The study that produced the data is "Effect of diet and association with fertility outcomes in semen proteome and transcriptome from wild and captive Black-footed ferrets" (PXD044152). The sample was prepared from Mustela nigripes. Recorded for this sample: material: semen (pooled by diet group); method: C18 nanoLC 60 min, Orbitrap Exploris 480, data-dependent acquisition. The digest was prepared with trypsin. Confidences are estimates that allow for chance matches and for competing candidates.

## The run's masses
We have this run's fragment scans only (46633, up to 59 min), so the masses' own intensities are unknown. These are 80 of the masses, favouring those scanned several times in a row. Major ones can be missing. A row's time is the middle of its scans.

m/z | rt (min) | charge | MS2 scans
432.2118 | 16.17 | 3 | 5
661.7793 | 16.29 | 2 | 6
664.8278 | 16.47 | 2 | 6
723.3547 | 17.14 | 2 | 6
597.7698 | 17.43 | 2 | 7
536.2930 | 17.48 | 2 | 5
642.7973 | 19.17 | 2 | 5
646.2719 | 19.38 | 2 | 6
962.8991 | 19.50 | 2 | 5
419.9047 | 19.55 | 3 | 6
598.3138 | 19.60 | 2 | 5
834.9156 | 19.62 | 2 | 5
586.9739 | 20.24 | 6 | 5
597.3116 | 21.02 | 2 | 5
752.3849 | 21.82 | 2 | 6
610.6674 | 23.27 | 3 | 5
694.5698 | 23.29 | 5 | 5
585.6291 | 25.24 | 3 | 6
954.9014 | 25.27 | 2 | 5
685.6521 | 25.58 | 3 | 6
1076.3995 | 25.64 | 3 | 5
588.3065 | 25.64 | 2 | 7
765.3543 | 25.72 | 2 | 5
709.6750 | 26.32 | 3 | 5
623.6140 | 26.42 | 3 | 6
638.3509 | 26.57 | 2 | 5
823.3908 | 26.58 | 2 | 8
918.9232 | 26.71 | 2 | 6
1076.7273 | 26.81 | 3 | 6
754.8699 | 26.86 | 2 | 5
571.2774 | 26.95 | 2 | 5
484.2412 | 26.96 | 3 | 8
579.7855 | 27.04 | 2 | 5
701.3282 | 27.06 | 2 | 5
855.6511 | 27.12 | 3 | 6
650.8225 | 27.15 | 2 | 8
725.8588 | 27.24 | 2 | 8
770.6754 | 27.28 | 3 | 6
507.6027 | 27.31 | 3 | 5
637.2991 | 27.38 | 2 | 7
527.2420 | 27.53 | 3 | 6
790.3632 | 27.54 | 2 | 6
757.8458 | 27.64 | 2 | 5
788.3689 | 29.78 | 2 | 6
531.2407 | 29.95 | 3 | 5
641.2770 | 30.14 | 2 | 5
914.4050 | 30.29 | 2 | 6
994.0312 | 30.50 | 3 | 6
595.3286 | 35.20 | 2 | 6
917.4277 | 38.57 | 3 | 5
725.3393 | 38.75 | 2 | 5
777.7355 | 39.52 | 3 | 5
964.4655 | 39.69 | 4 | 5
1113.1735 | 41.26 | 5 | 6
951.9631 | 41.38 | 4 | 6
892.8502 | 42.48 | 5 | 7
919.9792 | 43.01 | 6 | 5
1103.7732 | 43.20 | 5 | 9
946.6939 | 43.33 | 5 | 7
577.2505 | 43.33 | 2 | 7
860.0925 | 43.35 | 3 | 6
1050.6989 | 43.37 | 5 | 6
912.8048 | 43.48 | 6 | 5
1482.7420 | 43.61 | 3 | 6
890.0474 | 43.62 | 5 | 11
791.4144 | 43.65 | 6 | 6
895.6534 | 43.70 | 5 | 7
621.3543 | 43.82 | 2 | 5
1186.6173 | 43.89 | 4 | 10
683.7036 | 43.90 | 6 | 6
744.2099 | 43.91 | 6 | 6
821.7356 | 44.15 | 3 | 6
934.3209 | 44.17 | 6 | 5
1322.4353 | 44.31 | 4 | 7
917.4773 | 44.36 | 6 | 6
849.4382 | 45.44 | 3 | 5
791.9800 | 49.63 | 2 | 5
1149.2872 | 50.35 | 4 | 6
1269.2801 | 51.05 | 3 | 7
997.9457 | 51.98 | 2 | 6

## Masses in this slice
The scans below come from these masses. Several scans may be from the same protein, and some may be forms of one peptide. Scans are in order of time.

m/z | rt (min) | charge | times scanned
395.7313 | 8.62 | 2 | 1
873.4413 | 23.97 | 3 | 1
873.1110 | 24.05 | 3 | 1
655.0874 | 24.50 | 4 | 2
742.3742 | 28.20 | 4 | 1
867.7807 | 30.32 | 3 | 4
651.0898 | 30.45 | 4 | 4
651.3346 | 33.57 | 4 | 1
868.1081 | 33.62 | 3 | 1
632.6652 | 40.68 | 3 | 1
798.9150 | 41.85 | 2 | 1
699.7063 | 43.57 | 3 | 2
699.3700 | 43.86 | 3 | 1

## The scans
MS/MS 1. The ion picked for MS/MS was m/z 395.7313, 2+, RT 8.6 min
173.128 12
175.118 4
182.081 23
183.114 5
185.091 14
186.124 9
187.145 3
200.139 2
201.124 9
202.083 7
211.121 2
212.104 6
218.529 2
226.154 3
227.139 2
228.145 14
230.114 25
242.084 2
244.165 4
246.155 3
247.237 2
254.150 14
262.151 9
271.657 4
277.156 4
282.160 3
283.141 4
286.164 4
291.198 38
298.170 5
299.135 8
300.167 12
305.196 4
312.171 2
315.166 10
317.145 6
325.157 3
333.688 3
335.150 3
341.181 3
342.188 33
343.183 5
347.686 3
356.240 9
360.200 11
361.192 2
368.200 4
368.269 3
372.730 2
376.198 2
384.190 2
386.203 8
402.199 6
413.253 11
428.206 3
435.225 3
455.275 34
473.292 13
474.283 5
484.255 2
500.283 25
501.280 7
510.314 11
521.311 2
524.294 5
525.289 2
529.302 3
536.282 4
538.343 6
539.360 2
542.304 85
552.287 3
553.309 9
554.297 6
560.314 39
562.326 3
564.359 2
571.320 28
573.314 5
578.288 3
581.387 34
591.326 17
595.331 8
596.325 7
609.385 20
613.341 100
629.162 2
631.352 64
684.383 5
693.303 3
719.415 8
Candidates, best first: {"AKRPGVY": "toss-up"}
Peak annotations:
| m/z | ion |
|---|---|
| 581.387 | a_6 |
| 182.081 | y_1 |
| 609.385 | b_6 |
| 591.326 | y_5 |
| 510.314 | b_5 |
| 356.240 | b_3 |
| 719.415 | y_6 |
| 183.114 | b_2-NH3 |
| 305.196 | b_6^2+ |
| 435.225 | y_4 |
| 200.139 | b_2 |

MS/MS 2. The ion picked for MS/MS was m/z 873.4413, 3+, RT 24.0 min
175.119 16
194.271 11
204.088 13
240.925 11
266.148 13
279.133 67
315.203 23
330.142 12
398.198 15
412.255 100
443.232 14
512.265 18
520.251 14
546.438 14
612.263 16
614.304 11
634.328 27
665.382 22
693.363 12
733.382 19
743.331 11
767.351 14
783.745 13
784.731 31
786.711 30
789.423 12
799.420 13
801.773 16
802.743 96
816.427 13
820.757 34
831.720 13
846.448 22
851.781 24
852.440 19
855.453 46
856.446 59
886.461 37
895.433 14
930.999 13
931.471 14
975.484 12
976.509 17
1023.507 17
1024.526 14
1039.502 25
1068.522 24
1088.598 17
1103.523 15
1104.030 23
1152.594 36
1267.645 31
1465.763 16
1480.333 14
Candidates, best first: {"IGSNALHM(ox)AQLPTPFHSTSQAPPAK picked at isotope +1": "very likely"}
Peak annotations:
| m/z | ion |
|---|---|
| 412.255 | y_4 |
| 886.461 | y_9 |
| 1152.594 | b_11 |
| 1267.645 | y_12 |
| 634.328 | y_12^2+ |
| 1039.502 | b_10 |
| 851.781 | p-CH4SO^3+ |
| 1104.030 | b_21^2+ isotope |
| 315.203 | y_3 |
| 733.382 | y_14^2+ |
| 512.265 | y_10^2+ |
| 1023.507 | y_10 |
| 1465.763 | y_14 |
| 1103.523 | b_21^2+ |
| 443.232 | b_5 |
| 520.251 | b_10^2+ |
| 266.148 | internal APP |
| 799.420 | y_8 |
| 693.363 | b_7 |
| 330.142 | internal GSNA |

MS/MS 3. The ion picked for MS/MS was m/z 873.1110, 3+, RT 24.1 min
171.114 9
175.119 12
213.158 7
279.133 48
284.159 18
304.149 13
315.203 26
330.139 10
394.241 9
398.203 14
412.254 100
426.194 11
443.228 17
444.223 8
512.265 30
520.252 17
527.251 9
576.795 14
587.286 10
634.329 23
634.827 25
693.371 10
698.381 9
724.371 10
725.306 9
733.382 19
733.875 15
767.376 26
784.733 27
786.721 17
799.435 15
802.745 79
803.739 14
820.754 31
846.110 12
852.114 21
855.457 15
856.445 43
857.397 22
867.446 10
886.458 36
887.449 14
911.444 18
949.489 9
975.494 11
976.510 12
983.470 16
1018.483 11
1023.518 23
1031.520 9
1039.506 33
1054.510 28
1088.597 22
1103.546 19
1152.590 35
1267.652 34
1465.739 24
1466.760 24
Candidates, best first: {"IGSNALHM(ox)AQLPTPFHSTSQAPPAK": "near certain"}
Peak annotations:
| m/z | ion |
|---|---|
| 412.254 | y_4 |
| 886.458 | y_9 |
| 1152.590 | b_11 |
| 1267.652 | y_12 |
| 1039.506 | b_10 |
| 512.265 | y_10^2+ |
| 315.203 | y_3 |
| 634.827 | y_12^2+ isotope |
| 1465.739 | y_14 |
| 634.329 | y_12^2+ |
| 1023.518 | y_10 |
| 1088.597 | b_11-CH4SO |
| 1103.546 | b_21^2+ |
| 733.382 | y_14^2+ |
| 911.444 | b_9 |
| 520.252 | b_10^2+ |
| 443.228 | b_5 |
| 799.435 | y_8 |
| 576.795 | b_11^2+ |
| 426.194 | b_5-NH3 |
| 693.371 | b_7 |
| 330.139 | internal GSNA |
| 867.446 | p-NH3^3+ |
| 724.371 | b_14^2+ |
| 1031.520 | y_19^2+ |
| 698.381 | y_7 |
| 171.114 | b_2 |

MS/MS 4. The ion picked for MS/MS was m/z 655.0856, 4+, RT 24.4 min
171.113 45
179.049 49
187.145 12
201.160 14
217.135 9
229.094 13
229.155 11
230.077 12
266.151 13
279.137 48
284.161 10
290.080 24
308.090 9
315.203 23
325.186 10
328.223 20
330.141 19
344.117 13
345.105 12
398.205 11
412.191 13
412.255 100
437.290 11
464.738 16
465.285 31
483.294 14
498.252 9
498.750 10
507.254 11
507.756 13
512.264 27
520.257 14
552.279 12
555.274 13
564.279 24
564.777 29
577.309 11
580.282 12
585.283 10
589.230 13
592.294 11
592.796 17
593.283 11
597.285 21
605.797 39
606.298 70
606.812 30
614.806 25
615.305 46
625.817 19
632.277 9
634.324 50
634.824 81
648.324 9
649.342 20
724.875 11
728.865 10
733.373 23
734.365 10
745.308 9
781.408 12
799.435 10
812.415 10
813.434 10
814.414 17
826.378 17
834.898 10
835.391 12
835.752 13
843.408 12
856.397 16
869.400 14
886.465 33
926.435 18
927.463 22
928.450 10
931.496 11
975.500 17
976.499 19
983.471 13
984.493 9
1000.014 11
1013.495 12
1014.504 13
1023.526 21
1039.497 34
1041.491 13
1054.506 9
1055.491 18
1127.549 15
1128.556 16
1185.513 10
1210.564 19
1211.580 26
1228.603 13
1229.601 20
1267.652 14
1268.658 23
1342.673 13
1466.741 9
The same neutral mass as scan 3, in a different charge state and at about the same time. The peaks in common include scan 3's y_4, y_8, y_9, y_10, y_10^2+, y_12, y_12^2+ and y_14^2+.
Candidates, best first: {"IGSNALHM(ox)AQLPTPFHSTSQAPPAK": "very likely"}
Peak annotations:
| m/z | ion |
|---|---|
| 412.255 | y_4 |
| 634.324 | y_12^2+ |
| 171.113 | b_2 |
| 1039.497 | b_10 |
| 886.465 | y_9 |
| 512.264 | y_10^2+ |
| 315.203 | y_3 |
| 733.373 | y_14^2+ |
| 1023.526 | y_10 |
| 330.141 | internal GSNA |
| 976.499 | b_10-CH4SO isotope |
| 625.817 | y_12-NH3^2+ |
| 975.500 | b_10-CH4SO |
| 1267.652 | y_12 |
| 483.294 | y_5 |
| 520.257 | b_10^2+ |
| 266.151 | internal APP |
| 412.191 | b_8-NH3^2+ |
| 781.408 | y_8-H2O |
| 724.875 | y_14-NH3^2+ |
| 799.435 | y_8 |

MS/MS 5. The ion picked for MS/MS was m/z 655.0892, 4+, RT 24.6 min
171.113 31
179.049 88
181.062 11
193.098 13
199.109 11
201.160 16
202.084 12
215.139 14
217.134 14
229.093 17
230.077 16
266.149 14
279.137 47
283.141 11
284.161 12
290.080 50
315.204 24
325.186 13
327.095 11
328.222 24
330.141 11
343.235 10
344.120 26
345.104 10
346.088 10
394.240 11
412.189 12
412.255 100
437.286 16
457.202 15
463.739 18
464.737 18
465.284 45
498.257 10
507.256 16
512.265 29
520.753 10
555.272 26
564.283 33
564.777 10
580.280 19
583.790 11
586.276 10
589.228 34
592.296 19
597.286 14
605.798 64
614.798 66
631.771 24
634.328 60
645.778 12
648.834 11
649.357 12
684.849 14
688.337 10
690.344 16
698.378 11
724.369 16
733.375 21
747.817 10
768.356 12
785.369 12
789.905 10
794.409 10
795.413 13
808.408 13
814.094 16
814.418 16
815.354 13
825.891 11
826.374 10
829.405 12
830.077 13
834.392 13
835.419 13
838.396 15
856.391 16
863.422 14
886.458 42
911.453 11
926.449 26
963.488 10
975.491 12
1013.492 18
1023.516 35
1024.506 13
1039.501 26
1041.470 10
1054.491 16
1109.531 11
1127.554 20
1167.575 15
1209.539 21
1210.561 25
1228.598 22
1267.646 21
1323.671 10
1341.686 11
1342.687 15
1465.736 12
The same precursor as scan 4 and at about the same time. Recurring here: that scan's y_3, y_4, y_9, y_10, y_10^2+, y_12, y_12^2+ and y_14^2+.
Candidates, best first: {"IGSNALHM(ox)AQLPTPFHSTSQAPPAK": "very likely"}
Peak annotations:
| m/z | ion |
|---|---|
| 412.255 | y_4 |
| 634.328 | y_12^2+ |
| 886.458 | y_9 |
| 1023.516 | y_10 |
| 171.113 | b_2 |
| 512.265 | y_10^2+ |
| 1039.501 | b_10 |
| 315.204 | y_3 |
| 1267.646 | y_12 |
| 733.375 | y_14^2+ |
| 724.369 | b_14^2+ |
| 684.849 | y_13^2+ |
| 266.149 | internal APP |
| 835.419 | y_24^3+ |
| 412.189 | b_8-NH3^2+ |
| 1465.736 | y_14 |
| 698.378 | y_7 |
| 330.141 | internal GSNA |
| 911.453 | b_9 |
| 789.905 | y_15^2+ |

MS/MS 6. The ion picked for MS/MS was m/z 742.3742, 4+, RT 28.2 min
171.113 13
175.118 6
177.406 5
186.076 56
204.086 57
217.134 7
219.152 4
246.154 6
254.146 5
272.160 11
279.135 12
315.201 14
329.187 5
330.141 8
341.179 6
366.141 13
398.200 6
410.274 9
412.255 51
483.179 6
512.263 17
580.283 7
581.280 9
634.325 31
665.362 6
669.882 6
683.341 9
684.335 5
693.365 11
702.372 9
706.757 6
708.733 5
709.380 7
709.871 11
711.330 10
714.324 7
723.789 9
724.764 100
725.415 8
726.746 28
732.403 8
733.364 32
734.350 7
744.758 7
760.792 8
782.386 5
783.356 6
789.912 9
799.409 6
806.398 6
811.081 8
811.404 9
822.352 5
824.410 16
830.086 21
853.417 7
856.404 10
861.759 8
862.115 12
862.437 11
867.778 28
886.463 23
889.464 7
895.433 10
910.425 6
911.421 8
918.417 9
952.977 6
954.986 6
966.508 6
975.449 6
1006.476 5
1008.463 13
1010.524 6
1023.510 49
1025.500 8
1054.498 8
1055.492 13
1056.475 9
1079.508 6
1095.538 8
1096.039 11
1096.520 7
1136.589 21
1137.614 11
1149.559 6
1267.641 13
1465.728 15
Candidates, best first: {"IGSNALHMAQLPTPFHSTSQAPPAK plus O-linked sugar of composition HexNAc1Hex1 (+365.132 Da), site not determined": "very likely"}
Peak annotations:
| m/z | ion |
|---|---|
| 204.086 | HexNAc oxonium |
| 186.076 | HexNAc-H2O oxonium |
| 412.255 | y_4 |
| 1023.510 | b_10 |
| 733.364 | y_14^2+ |
| 634.325 | y_12^2+ |
| 867.778 | Y0^3+ |
| 886.463 | y_9 |
| 1136.589 | b_11 |
| 830.086 | y_24^3+ |
| 512.263 | b_10^2+ |
| 824.410 | b_8 |
| 1465.728 | y_14 |
| 315.201 | y_3 |
| 171.113 | b_2 |
| 1267.641 | y_12 |
| 366.141 | HexHexNAc oxonium |
| 1096.039 | b_21^2+ isotope |
| 693.365 | b_7 |
| 895.433 | b_9 |
| 789.912 | b_15^2+ |
| 330.141 | internal GSNA |
| 811.081 | y_23^3+ |
| 1095.538 | b_21^2+ |
| 889.464 | y_17^2+ |
| 580.283 | internal PTPFH |
| 806.398 | b_8-H2O |
| 954.986 | y_18^2+ |
| 341.179 | y_7-NH3^2+ |
| 1006.476 | b_10-NH3 |

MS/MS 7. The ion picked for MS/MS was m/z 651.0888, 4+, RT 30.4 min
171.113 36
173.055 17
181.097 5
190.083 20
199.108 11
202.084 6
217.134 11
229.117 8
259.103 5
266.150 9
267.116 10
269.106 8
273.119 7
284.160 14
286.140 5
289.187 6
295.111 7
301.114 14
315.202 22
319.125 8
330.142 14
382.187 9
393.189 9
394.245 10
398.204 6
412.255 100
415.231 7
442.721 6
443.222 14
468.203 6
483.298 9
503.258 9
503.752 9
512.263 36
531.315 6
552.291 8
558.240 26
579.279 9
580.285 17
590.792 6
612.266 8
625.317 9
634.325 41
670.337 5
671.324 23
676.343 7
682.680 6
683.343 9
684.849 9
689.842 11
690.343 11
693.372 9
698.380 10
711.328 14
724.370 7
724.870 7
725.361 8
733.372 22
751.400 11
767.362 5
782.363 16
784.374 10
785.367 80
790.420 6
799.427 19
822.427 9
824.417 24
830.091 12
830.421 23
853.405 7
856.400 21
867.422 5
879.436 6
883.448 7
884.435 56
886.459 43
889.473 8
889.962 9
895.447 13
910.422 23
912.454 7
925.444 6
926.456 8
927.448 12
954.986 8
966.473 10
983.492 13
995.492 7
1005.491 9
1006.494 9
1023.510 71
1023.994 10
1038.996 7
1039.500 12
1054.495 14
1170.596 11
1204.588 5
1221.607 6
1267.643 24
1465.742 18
Against scan 3, this peptide measures about 15.99 Da lighter. Recurring here: that scan's y_4, y_7, y_8, y_9, y_12, y_12^2+, y_14 and y_14^2+. Shifted by that mass, divided by the ion's charge: that scan's b_9 to 895.447, b_10 to 1023.510, b_10^2+ to 512.263.
Candidates, best first: {"IGSNALHMAQLPTPFHSTSQAPPAK": "near certain"}
Peak annotations:
| m/z | ion |
|---|---|
| 412.255 | y_4 |
| 1023.510 | b_10 |
| 886.459 | y_9 |
| 634.325 | y_12^2+ |
| 512.263 | b_10^2+ |
| 171.113 | b_2 |
| 1267.643 | y_12 |
| 824.417 | b_8 |
| 830.421 | y_24^3+ isotope |
| 733.372 | y_14^2+ |
| 315.202 | y_3 |
| 799.427 | y_8 |
| 1465.742 | y_14 |
| 580.285 | internal PTPFH |
| 443.222 | b_5 |
| 330.142 | internal GSNA |
| 895.447 | b_9 |
| 830.091 | y_24^3+ |
| 1170.596 | y_11 |
| 199.108 | internal PT |
| 698.380 | y_7 |
| 394.245 | y_4-H2O |
| 503.258 | b_10-H2O^2+ |
| 684.849 | y_13^2+ |
| 266.150 | internal APP |
| 483.298 | y_5 |
| 503.752 | b_10-NH3^2+ |
| 382.187 | internal PFH |
| 1006.494 | b_10-NH3 |
| 625.317 | y_12-H2O^2+ |
| 1005.491 | b_10-H2O |
| 693.372 | b_7 |
| 889.473 | y_17^2+ |
| 269.106 | internal HM |
| 954.986 | y_18^2+ |
| 724.870 | y_14-NH3^2+ |
| 273.119 | internal SNA |
| 724.370 | y_14-H2O^2+ |
| 415.231 | a_5 |
| 676.343 | b_7-NH3 |
| 468.203 | internal HMAQ |
| 682.680 | y_19^3+ |
| 202.084 | internal SN |
| 181.097 | internal PT-H2O |
| 259.103 | internal GSN |

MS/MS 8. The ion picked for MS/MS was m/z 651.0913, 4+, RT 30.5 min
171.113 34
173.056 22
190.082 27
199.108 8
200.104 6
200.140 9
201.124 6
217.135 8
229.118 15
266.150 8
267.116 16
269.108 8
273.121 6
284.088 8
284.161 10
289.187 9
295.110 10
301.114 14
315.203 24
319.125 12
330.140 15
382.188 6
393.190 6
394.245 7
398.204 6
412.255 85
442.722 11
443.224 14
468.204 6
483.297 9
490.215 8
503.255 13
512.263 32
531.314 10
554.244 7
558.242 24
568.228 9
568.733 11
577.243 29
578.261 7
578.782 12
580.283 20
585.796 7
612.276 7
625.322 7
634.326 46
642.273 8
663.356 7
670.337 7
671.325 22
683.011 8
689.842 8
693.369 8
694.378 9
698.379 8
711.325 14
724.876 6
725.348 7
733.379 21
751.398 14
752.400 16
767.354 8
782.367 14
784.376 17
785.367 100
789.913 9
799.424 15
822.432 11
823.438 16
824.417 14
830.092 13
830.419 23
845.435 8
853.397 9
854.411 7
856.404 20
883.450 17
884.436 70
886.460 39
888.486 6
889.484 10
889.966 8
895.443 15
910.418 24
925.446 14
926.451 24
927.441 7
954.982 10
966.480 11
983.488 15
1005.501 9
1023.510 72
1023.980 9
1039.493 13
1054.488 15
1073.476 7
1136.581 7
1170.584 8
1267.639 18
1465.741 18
The same precursor as scan 7 and at about the same time. The peaks in common include scan 7's y_9, y_11, y_12, y_12^2+, y_14, y_14^2+, y_18^2+ and y_24^3+.
Candidates, best first: {"IGSNALHMAQLPTPFHSTSQAPPAK": "very likely"}
Peak annotations:
| m/z | ion |
|---|---|
| 412.255 | y_4 |
| 1023.510 | b_10 |
| 634.326 | y_12^2+ |
| 886.460 | y_9 |
| 171.113 | b_2 |
| 512.263 | b_10^2+ |
| 315.203 | y_3 |
| 830.419 | y_24^3+ isotope |
| 733.379 | y_14^2+ |
| 580.283 | internal PTPFH |
| 1267.639 | y_12 |
| 1465.741 | y_14 |
| 895.443 | b_9 |
| 330.140 | internal GSNA |
| 799.424 | y_8 |
| 443.224 | b_5 |
| 824.417 | b_8 |
| 830.092 | y_24^3+ |
| 503.255 | b_10-H2O^2+ |
| 954.982 | y_18^2+ |
| 200.140 | y_2-H2O |
| 1005.501 | b_10-H2O |
| 789.913 | b_15^2+ |
| 483.297 | y_5 |
| 845.435 | y_16-NH3^2+ |
| 1170.584 | y_11 |
| 693.369 | b_7 |
| 698.379 | y_7 |
| 266.150 | internal APP |
| 625.322 | y_12-H2O^2+ |
| 394.245 | y_4-H2O |
| 1136.581 | b_11 |
| 585.796 | y_11^2+ |
| 382.188 | internal LHM |
| 724.876 | y_14-NH3^2+ |
| 201.124 | y_2-NH3 |
| 273.121 | internal SNA |
| 468.204 | internal HMAQ |

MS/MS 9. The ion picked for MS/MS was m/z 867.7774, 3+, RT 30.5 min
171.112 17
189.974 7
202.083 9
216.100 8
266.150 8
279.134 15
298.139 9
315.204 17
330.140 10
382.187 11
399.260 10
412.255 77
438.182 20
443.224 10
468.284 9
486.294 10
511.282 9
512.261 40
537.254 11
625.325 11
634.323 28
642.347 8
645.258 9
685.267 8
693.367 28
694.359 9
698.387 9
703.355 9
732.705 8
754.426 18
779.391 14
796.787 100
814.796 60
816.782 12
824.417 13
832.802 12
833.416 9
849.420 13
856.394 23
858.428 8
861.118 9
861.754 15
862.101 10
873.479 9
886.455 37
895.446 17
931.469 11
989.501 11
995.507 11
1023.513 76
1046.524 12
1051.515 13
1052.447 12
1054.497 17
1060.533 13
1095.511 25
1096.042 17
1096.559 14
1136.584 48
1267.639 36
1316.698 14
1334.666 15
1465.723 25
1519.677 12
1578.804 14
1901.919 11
The same neutral mass as scan 7, at another charge and at about the same time. Recurring here: scan 7's b_10^2+, y_3, y_4, y_7, y_9, y_12, y_12^2+ and y_14.
Candidates, best first: {"IGSNALHMAQLPTPFHSTSQAPPAK": "near certain"}
Peak annotations:
| m/z | ion |
|---|---|
| 412.255 | y_4 |
| 1023.513 | b_10 |
| 1136.584 | b_11 |
| 512.261 | b_10^2+ |
| 886.455 | y_9 |
| 1267.639 | y_12 |
| 634.323 | y_12^2+ |
| 693.367 | b_7 |
| 1465.723 | y_14 |
| 895.446 | b_9 |
| 315.204 | y_3 |
| 171.112 | b_2 |
| 1334.666 | b_13 |
| 1316.698 | b_13-H2O |
| 1578.804 | b_15 |
| 824.417 | b_8 |
| 849.420 | b_16-H2O^2+ |
| 1051.515 | b_20-NH3^2+ |
| 382.187 | internal LHM |
| 625.325 | y_12-H2O^2+ |
| 995.507 | a_10 |
| 330.140 | internal GSNA |
| 862.101 | p-NH3^3+ |
| 443.224 | b_5 |
| 698.387 | y_7 |
| 202.083 | internal SN |
| 858.428 | b_16^2+ |
| 266.150 | internal APP |

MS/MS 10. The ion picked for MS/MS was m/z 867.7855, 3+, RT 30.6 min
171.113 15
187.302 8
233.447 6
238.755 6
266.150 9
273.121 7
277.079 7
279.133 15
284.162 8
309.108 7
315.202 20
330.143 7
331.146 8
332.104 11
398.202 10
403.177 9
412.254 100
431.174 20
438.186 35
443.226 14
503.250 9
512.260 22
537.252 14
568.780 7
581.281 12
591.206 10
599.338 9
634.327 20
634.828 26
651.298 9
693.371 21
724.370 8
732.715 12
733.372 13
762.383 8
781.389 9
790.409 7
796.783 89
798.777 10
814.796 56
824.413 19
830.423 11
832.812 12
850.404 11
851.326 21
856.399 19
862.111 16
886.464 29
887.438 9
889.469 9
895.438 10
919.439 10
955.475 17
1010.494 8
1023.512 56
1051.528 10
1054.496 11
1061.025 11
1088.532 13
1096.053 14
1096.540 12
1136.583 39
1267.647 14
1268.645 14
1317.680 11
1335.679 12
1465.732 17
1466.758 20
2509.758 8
The same neutral mass as scan 8, at another charge and at about the same time. Shared peaks include scan 8's b_11, y_3, y_4, y_9, y_12, y_12^2+, y_14 and y_14^2+.
Candidates, best first: {"IGSNALHMAQLPTPFHSTSQAPPAK": "very likely"}
Peak annotations:
| m/z | ion |
|---|---|
| 412.254 | y_4 |
| 1023.512 | b_10 |
| 1136.583 | b_11 |
| 886.464 | y_9 |
| 634.828 | y_12^2+ isotope |
| 512.260 | b_10^2+ |
| 693.371 | b_7 |
| 634.327 | y_12^2+ |
| 315.202 | y_3 |
| 824.413 | b_8 |
| 1465.732 | y_14 |
| 862.111 | p-NH3^3+ |
| 171.113 | b_2 |
| 1268.645 | y_12 isotope |
| 1267.647 | y_12 |
| 443.226 | b_5 |
| 733.372 | y_14^2+ |
| 1317.680 | b_13-NH3 |
| 895.438 | b_9 |
| 1051.528 | b_20-NH3^2+ |
| 781.389 | b_15-NH3^2+ |
| 503.250 | b_10-H2O^2+ |
| 266.150 | internal APP |
| 889.469 | y_17^2+ |
| 724.370 | y_14-H2O^2+ |
| 331.146 | internal MAQ |
| 330.143 | internal GSNA |
| 273.121 | internal SNA |

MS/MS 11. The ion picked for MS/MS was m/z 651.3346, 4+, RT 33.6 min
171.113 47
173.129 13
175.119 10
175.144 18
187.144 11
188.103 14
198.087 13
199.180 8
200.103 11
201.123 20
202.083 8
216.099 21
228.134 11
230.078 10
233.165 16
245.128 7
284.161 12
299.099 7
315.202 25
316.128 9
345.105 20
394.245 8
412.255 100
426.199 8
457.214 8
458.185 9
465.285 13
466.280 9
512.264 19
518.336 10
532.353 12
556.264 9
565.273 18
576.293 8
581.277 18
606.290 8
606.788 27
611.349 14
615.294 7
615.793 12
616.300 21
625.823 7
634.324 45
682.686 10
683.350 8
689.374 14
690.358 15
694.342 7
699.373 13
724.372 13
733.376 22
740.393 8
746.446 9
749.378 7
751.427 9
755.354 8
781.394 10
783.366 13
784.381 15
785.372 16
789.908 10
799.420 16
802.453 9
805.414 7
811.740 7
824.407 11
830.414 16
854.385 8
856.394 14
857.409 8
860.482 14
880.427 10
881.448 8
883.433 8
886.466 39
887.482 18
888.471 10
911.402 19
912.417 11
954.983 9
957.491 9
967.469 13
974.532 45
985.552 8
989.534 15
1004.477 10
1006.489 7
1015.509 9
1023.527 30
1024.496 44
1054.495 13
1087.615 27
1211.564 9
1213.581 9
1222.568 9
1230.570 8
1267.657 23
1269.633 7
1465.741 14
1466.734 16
Relative to scan 8, this peptide measures about 0.97 Da heavier. Shared peaks include that scan's y_4, y_8, y_9, y_12, y_12^2+, y_14, y_14^2+ and y_18^2+. Moved by the same mass, divided by the ion's charge: that scan's b_7 to 694.342, b_10 to 1024.496, y_24^3+ to 830.414.
Candidates, best first: {"IGSN(deam)ALHMAQLPTPFHSTSQAPPAK": "likely", "IGSNALHMAQLPTPFHSTSQAPPAK picked at isotope +1": "long shot"}
Deamidation and a 13C precursor both add about 1 Da.
Peak annotations, assuming the first:
| m/z | ion |
|---|---|
| 412.255 | y_4 |
| 171.113 | b_2 |
| 634.324 | y_12^2+ |
| 1024.496 | b_10 |
| 886.466 | y_9 |
| 1023.527 | y_10 |
| 315.202 | y_3 |
| 1267.657 | y_12 |
| 733.376 | y_14^2+ |
| 201.123 | y_2-NH3 |
| 512.264 | y_10^2+ |
| 1466.734 | y_14 isotope |
| 830.414 | y_24^3+ |
| 799.420 | y_8 |
| 1465.741 | y_14 |
| 611.349 | y_6 |
| 724.372 | y_14-H2O^2+ |
| 682.686 | y_19^3+ |
| 789.908 | y_15^2+ |
| 781.394 | b_15-H2O^2+ |
| 954.983 | y_18^2+ |
| 426.199 | b_5-H2O |
| 394.245 | y_4-H2O |
| 694.342 | b_7 |
| 1006.489 | b_10-H2O |

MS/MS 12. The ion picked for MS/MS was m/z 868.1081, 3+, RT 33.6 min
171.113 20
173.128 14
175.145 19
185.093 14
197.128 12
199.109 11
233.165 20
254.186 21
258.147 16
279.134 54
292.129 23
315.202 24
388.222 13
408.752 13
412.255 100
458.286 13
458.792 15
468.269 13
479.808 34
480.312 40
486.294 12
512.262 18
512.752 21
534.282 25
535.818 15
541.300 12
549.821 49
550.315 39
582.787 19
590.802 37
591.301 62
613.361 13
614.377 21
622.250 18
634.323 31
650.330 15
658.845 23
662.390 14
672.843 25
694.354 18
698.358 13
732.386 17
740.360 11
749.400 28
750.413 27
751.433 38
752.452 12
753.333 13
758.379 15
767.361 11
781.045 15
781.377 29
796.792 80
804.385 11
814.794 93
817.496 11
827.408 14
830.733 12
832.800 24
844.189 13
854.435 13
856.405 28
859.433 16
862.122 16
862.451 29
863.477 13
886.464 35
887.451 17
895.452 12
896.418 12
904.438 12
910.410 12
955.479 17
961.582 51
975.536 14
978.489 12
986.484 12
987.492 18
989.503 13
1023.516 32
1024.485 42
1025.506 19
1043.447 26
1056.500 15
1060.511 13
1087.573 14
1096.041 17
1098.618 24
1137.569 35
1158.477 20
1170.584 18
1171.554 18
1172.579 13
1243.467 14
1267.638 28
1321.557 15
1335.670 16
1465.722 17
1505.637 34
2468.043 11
Relative to scan 8, this peptide measures about 0.97 Da heavier. Shared peaks include scan 8's b_2, y_3, y_4, y_9, y_11, y_12, y_12^2+ and y_14. Shifted by that mass, divided by the ion's charge: that scan's b_9 to 896.418, b_10 to 1024.485, b_10^2+ to 512.752, b_11 to 1137.569.
Candidates, best first: {"IGSN(deam)ALHMAQLPTPFHSTSQAPPAK": "toss-up", "IGSNALHMAQ(deam)LPTPFHSTSQAPPAK": "long shot"}
These differ only in where the modification sits.
Peak annotations, assuming the first:
| m/z | ion |
|---|---|
| 412.255 | y_4 |
| 1024.485 | b_10 |
| 1137.569 | b_11 |
| 886.464 | y_9 |
| 1023.516 | y_10 |
| 634.323 | y_12^2+ |
| 1267.638 | y_12 |
| 315.202 | y_3 |
| 512.752 | b_10^2+ |
| 171.113 | b_2 |
| 694.354 | b_7 |
| 512.262 | y_10^2+ |
| 987.492 | b_19-H2O^2+ |
| 1170.584 | y_11 |
| 1096.041 | b_21^2+ |
| 1465.722 | y_14 |
| 1335.670 | b_13 |
| 258.147 | b_3 |
| 1060.511 | b_20^2+ |
| 896.418 | b_9 |

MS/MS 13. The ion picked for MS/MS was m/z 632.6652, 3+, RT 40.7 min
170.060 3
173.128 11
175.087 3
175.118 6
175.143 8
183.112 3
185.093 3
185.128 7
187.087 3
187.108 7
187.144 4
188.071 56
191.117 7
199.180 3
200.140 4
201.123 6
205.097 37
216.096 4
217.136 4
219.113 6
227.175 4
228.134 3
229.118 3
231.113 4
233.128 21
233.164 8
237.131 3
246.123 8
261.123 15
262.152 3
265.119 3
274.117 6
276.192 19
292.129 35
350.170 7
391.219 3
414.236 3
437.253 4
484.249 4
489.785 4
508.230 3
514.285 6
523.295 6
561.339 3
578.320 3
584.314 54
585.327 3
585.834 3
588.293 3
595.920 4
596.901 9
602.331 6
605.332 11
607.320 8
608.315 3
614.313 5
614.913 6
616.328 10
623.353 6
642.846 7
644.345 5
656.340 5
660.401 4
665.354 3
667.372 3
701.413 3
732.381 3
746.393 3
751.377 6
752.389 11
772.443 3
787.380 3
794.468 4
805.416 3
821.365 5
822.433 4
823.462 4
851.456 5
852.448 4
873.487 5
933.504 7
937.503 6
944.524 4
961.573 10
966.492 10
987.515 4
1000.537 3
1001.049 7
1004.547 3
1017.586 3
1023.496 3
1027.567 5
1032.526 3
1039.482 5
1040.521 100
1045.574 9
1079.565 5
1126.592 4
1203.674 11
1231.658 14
Candidates, best first: {"AKRPGVYTATWPYLSW": "near certain"}
Peak annotations:
| m/z | ion |
|---|---|
| 205.097 | y_1 |
| 292.129 | y_2 |
| 1231.658 | b_11 |
| 616.328 | b_11^2+ |
| 1045.574 | b_10 |
| 607.320 | b_11-H2O^2+ |
| 514.285 | b_10-H2O^2+ |
| 274.117 | y_2-H2O |
| 523.295 | b_10^2+ |
| 1027.567 | b_10-H2O |
| 656.340 | b_12-NH3^2+ |
| 873.487 | b_8 |
| 944.524 | b_9 |
| 437.253 | b_8^2+ |
| 200.140 | b_2 |
| 187.087 | y_1-H2O |
| 1023.496 | y_8 |
| 1017.586 | a_10 |
| 772.443 | b_7 |
| 746.393 | b_13^2+ |
| 183.112 | b_2-NH3 |

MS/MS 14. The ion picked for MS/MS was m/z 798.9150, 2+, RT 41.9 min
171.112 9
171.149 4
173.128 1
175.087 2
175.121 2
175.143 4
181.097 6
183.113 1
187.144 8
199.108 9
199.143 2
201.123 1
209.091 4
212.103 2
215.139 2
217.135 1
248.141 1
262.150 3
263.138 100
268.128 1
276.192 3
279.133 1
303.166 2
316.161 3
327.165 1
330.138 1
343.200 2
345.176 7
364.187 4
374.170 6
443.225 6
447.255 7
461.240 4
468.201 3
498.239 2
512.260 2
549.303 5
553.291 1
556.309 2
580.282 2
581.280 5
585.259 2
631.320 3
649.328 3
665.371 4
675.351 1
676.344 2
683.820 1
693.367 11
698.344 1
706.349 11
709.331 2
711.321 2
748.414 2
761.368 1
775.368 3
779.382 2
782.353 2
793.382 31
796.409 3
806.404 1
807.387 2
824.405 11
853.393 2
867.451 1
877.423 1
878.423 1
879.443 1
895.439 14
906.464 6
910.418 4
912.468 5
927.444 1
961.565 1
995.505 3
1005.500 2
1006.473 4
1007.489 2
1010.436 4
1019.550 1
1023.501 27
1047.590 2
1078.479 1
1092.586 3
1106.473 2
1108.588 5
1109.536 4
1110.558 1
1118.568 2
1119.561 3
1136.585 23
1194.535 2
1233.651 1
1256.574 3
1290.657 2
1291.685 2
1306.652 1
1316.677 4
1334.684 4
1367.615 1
Relative to scan 9, the neutral mass is about 1004.49 Da lighter. Shared peaks include scan 9's b_5, b_7, b_8, b_9, b_10, b_10^2+, b_11 and b_13. Shifted by that mass: that scan's y_12 to 263.138 (y_2 here), y_14 to 461.240 (y_4 here).
Candidates, best first: {"IGSNALHMAQLPTPF": "near certain"}
Peak annotations:
| m/z | ion |
|---|---|
| 263.138 | y_2 |
| 1023.501 | b_10 |
| 1136.585 | b_11 |
| 895.439 | b_9 |
| 693.367 | b_7 |
| 824.405 | b_8 |
| 171.112 | b_2 |
| 199.108 | internal PT |
| 181.097 | internal PT-H2O |
| 443.225 | b_5 |
| 1108.588 | a_11 |
| 1316.677 | b_13-H2O |
| 665.371 | a_7 |
| 1334.684 | b_13 |
| 364.187 | y_3 |
| 1006.473 | b_10-NH3 |
| 461.240 | y_4 |
| 468.201 | internal HMAQ |
| 1119.561 | b_11-NH3 |
| 796.409 | a_8 |
| 995.505 | a_10 |
| 512.260 | b_10^2+ |
| 1118.568 | b_11-H2O |
| 1005.500 | b_10-H2O |
| 807.387 | b_8-NH3 |
| 556.309 | b_6 |
| 676.344 | b_7-NH3 |
| 330.138 | internal GSNA |
| 867.451 | a_9 |
| 1233.651 | b_12 |
| 878.423 | b_9-NH3 |
| 806.404 | b_8-H2O |
| 675.351 | b_7-H2O |

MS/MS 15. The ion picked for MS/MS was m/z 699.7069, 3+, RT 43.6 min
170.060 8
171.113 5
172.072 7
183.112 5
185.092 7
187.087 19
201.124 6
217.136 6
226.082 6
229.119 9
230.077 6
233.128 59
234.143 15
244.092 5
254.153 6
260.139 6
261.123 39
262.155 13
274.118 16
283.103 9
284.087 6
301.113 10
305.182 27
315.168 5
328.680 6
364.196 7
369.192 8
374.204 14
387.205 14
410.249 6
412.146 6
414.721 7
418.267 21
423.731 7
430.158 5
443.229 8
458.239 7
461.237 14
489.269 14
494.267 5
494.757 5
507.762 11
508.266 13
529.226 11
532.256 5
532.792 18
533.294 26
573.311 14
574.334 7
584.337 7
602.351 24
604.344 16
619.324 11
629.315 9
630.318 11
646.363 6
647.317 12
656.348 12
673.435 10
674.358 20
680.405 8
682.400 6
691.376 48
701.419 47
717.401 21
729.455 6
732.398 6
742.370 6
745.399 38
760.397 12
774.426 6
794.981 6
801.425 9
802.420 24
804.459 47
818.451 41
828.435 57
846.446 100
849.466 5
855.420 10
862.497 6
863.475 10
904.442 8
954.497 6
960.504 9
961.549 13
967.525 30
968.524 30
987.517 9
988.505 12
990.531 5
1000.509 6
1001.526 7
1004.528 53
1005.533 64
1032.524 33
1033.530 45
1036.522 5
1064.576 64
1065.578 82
Candidates, best first: {"RPGVYTATWPYLSWIASK picked at isotope +1": "near certain"}
Peak annotations:
| m/z | ion |
|---|---|
| 846.446 | b_8 |
| 1065.578 | y_9 isotope |
| 1005.533 | a_9 isotope |
| 1064.576 | y_9 |
| 828.435 | b_8-H2O |
| 1004.528 | a_9 |
| 691.376 | y_6 |
| 804.459 | y_7 |
| 1033.530 | b_9 isotope |
| 818.451 | a_8 |
| 745.399 | b_7 |
| 1032.524 | b_9 |
| 968.524 | y_8 isotope |
| 967.525 | y_8 |
| 305.182 | y_3 |
| 533.294 | y_9^2+ isotope |
| 717.401 | a_7 |
| 418.267 | y_4 |
| 674.358 | b_6 |
| 532.792 | y_9^2+ |
| 604.344 | y_5 |
| 234.143 | y_2 |
| 461.237 | internal PYLS |
| 573.311 | b_5 |
| 387.205 | internal LSW |
| 374.204 | internal PYL |
| 508.266 | b_9-H2O^2+ isotope |
| 647.317 | internal PYLSW |
| 656.348 | b_6-H2O |
| 760.397 | internal PYLSWI |
| 507.762 | b_9-H2O^2+ |
| 369.192 | internal LSW-H2O |
| 414.721 | b_8-H2O^2+ |
| 423.731 | b_8^2+ |
| 458.239 | internal SWIA |
| 364.196 | b_7-H2O^2+ |
| 646.363 | a_6 |
| 201.124 | y_4-NH3^2+ |
| 328.680 | b_6-H2O^2+ |
| 410.249 | b_4 |

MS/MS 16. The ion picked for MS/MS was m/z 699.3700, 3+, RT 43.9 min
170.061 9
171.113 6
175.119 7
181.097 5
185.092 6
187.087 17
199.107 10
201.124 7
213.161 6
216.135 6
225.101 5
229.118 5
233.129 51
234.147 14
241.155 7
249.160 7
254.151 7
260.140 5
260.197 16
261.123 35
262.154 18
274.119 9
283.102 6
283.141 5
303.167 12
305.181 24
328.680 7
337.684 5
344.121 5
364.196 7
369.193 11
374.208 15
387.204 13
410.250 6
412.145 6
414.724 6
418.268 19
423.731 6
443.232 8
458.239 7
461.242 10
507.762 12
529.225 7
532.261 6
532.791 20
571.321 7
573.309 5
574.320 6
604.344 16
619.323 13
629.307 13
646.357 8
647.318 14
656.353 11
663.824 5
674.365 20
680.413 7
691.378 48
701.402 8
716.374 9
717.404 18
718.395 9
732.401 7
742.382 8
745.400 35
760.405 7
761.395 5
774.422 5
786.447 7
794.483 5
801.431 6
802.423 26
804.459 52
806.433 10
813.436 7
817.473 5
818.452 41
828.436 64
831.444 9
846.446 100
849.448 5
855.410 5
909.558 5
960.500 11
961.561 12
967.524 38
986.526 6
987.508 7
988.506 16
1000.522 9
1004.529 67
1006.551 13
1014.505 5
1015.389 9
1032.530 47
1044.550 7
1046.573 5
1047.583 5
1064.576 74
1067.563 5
Candidates, best first: {"RPGVYTATWPYLSWIASK": "near certain"}
Peak annotations:
| m/z | ion |
|---|---|
| 846.446 | b_8 |
| 1064.576 | y_9 |
| 1004.529 | a_9 |
| 828.436 | b_8-H2O |
| 804.459 | y_7 |
| 233.129 | internal PY-CO |
| 691.378 | y_6 |
| 1032.530 | b_9 |
| 818.452 | a_8 |
| 967.524 | y_8 |
| 745.400 | b_7 |
| 261.123 | internal PY |
| 305.181 | y_3 |
| 532.791 | y_9^2+ |
| 674.365 | b_6 |
| 418.268 | y_4 |
| 717.404 | a_7 |
| 604.344 | y_5 |
| 374.208 | internal PYL |
| 647.318 | internal PYLSW |
| 234.147 | y_2 |
| 387.204 | internal LSW |
| 507.762 | b_9-H2O^2+ |
| 369.193 | internal LSW-H2O |
| 656.353 | b_6-H2O |
| 461.242 | internal PYLS |
| 274.119 | internal SW |
| 760.405 | internal PYLSWI |
| 254.151 | internal PGV |
| 364.196 | b_7-H2O^2+ |
| 328.680 | b_6-H2O^2+ |
| 201.124 | y_4-NH3^2+ |
| 458.239 | internal SWIA |
| 786.447 | y_7-H2O |
| 423.731 | b_8^2+ |
| 414.724 | b_8-H2O^2+ |
| 216.135 | y_2-H2O |
| 410.250 | b_4 |
| 573.309 | b_5 |
| 1047.583 | y_9-H2O isotope |
| 337.684 | b_6^2+ |
| 1046.573 | y_9-H2O |
| 1014.505 | b_9-H2O |

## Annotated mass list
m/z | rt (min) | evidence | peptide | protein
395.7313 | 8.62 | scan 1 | AKRPGVY (uncertain) | ACR, if the peptide is right
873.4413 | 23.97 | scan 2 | IGSNALHM(ox)AQLPTPFHSTSQAPPAK picked at isotope +1 | ACR
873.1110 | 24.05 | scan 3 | IGSNALHM(ox)AQLPTPFHSTSQAPPAK | ACR
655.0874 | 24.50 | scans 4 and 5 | IGSNALHM(ox)AQLPTPFHSTSQAPPAK | ACR
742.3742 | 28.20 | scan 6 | IGSNALHMAQLPTPFHSTSQAPPAK with O-linked sugar of composition HexNAc1Hex1 (+365.132 Da) (unlocalised) | ACR
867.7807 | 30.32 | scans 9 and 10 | IGSNALHMAQLPTPFHSTSQAPPAK | ACR
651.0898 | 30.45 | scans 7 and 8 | IGSNALHMAQLPTPFHSTSQAPPAK | ACR
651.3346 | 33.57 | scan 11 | IGSN(deam)ALHMAQLPTPFHSTSQAPPAK (uncertain) | ACR
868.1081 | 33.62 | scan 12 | IGSN(deam)ALHMAQLPTPFHSTSQAPPAK (site uncertain) | ACR
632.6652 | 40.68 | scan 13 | AKRPGVYTATWPYLSW | ACR
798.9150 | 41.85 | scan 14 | IGSNALHMAQLPTPF | ACR
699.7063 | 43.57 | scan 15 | RPGVYTATWPYLSWIASK picked at isotope +1 | ACR
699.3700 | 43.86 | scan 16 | RPGVYTATWPYLSWIASK | ACR

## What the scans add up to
- Scans 2, 3, 4, 5, 6, 7, 8, 9, 10, 11, 12, 13, 14, 15 and 16: 4 peptides of Acrosin (ACR, M3XRX2, Mustela putorius). These scans cover residues 270-314 of its 413 residues. Scan 1 may belong here too.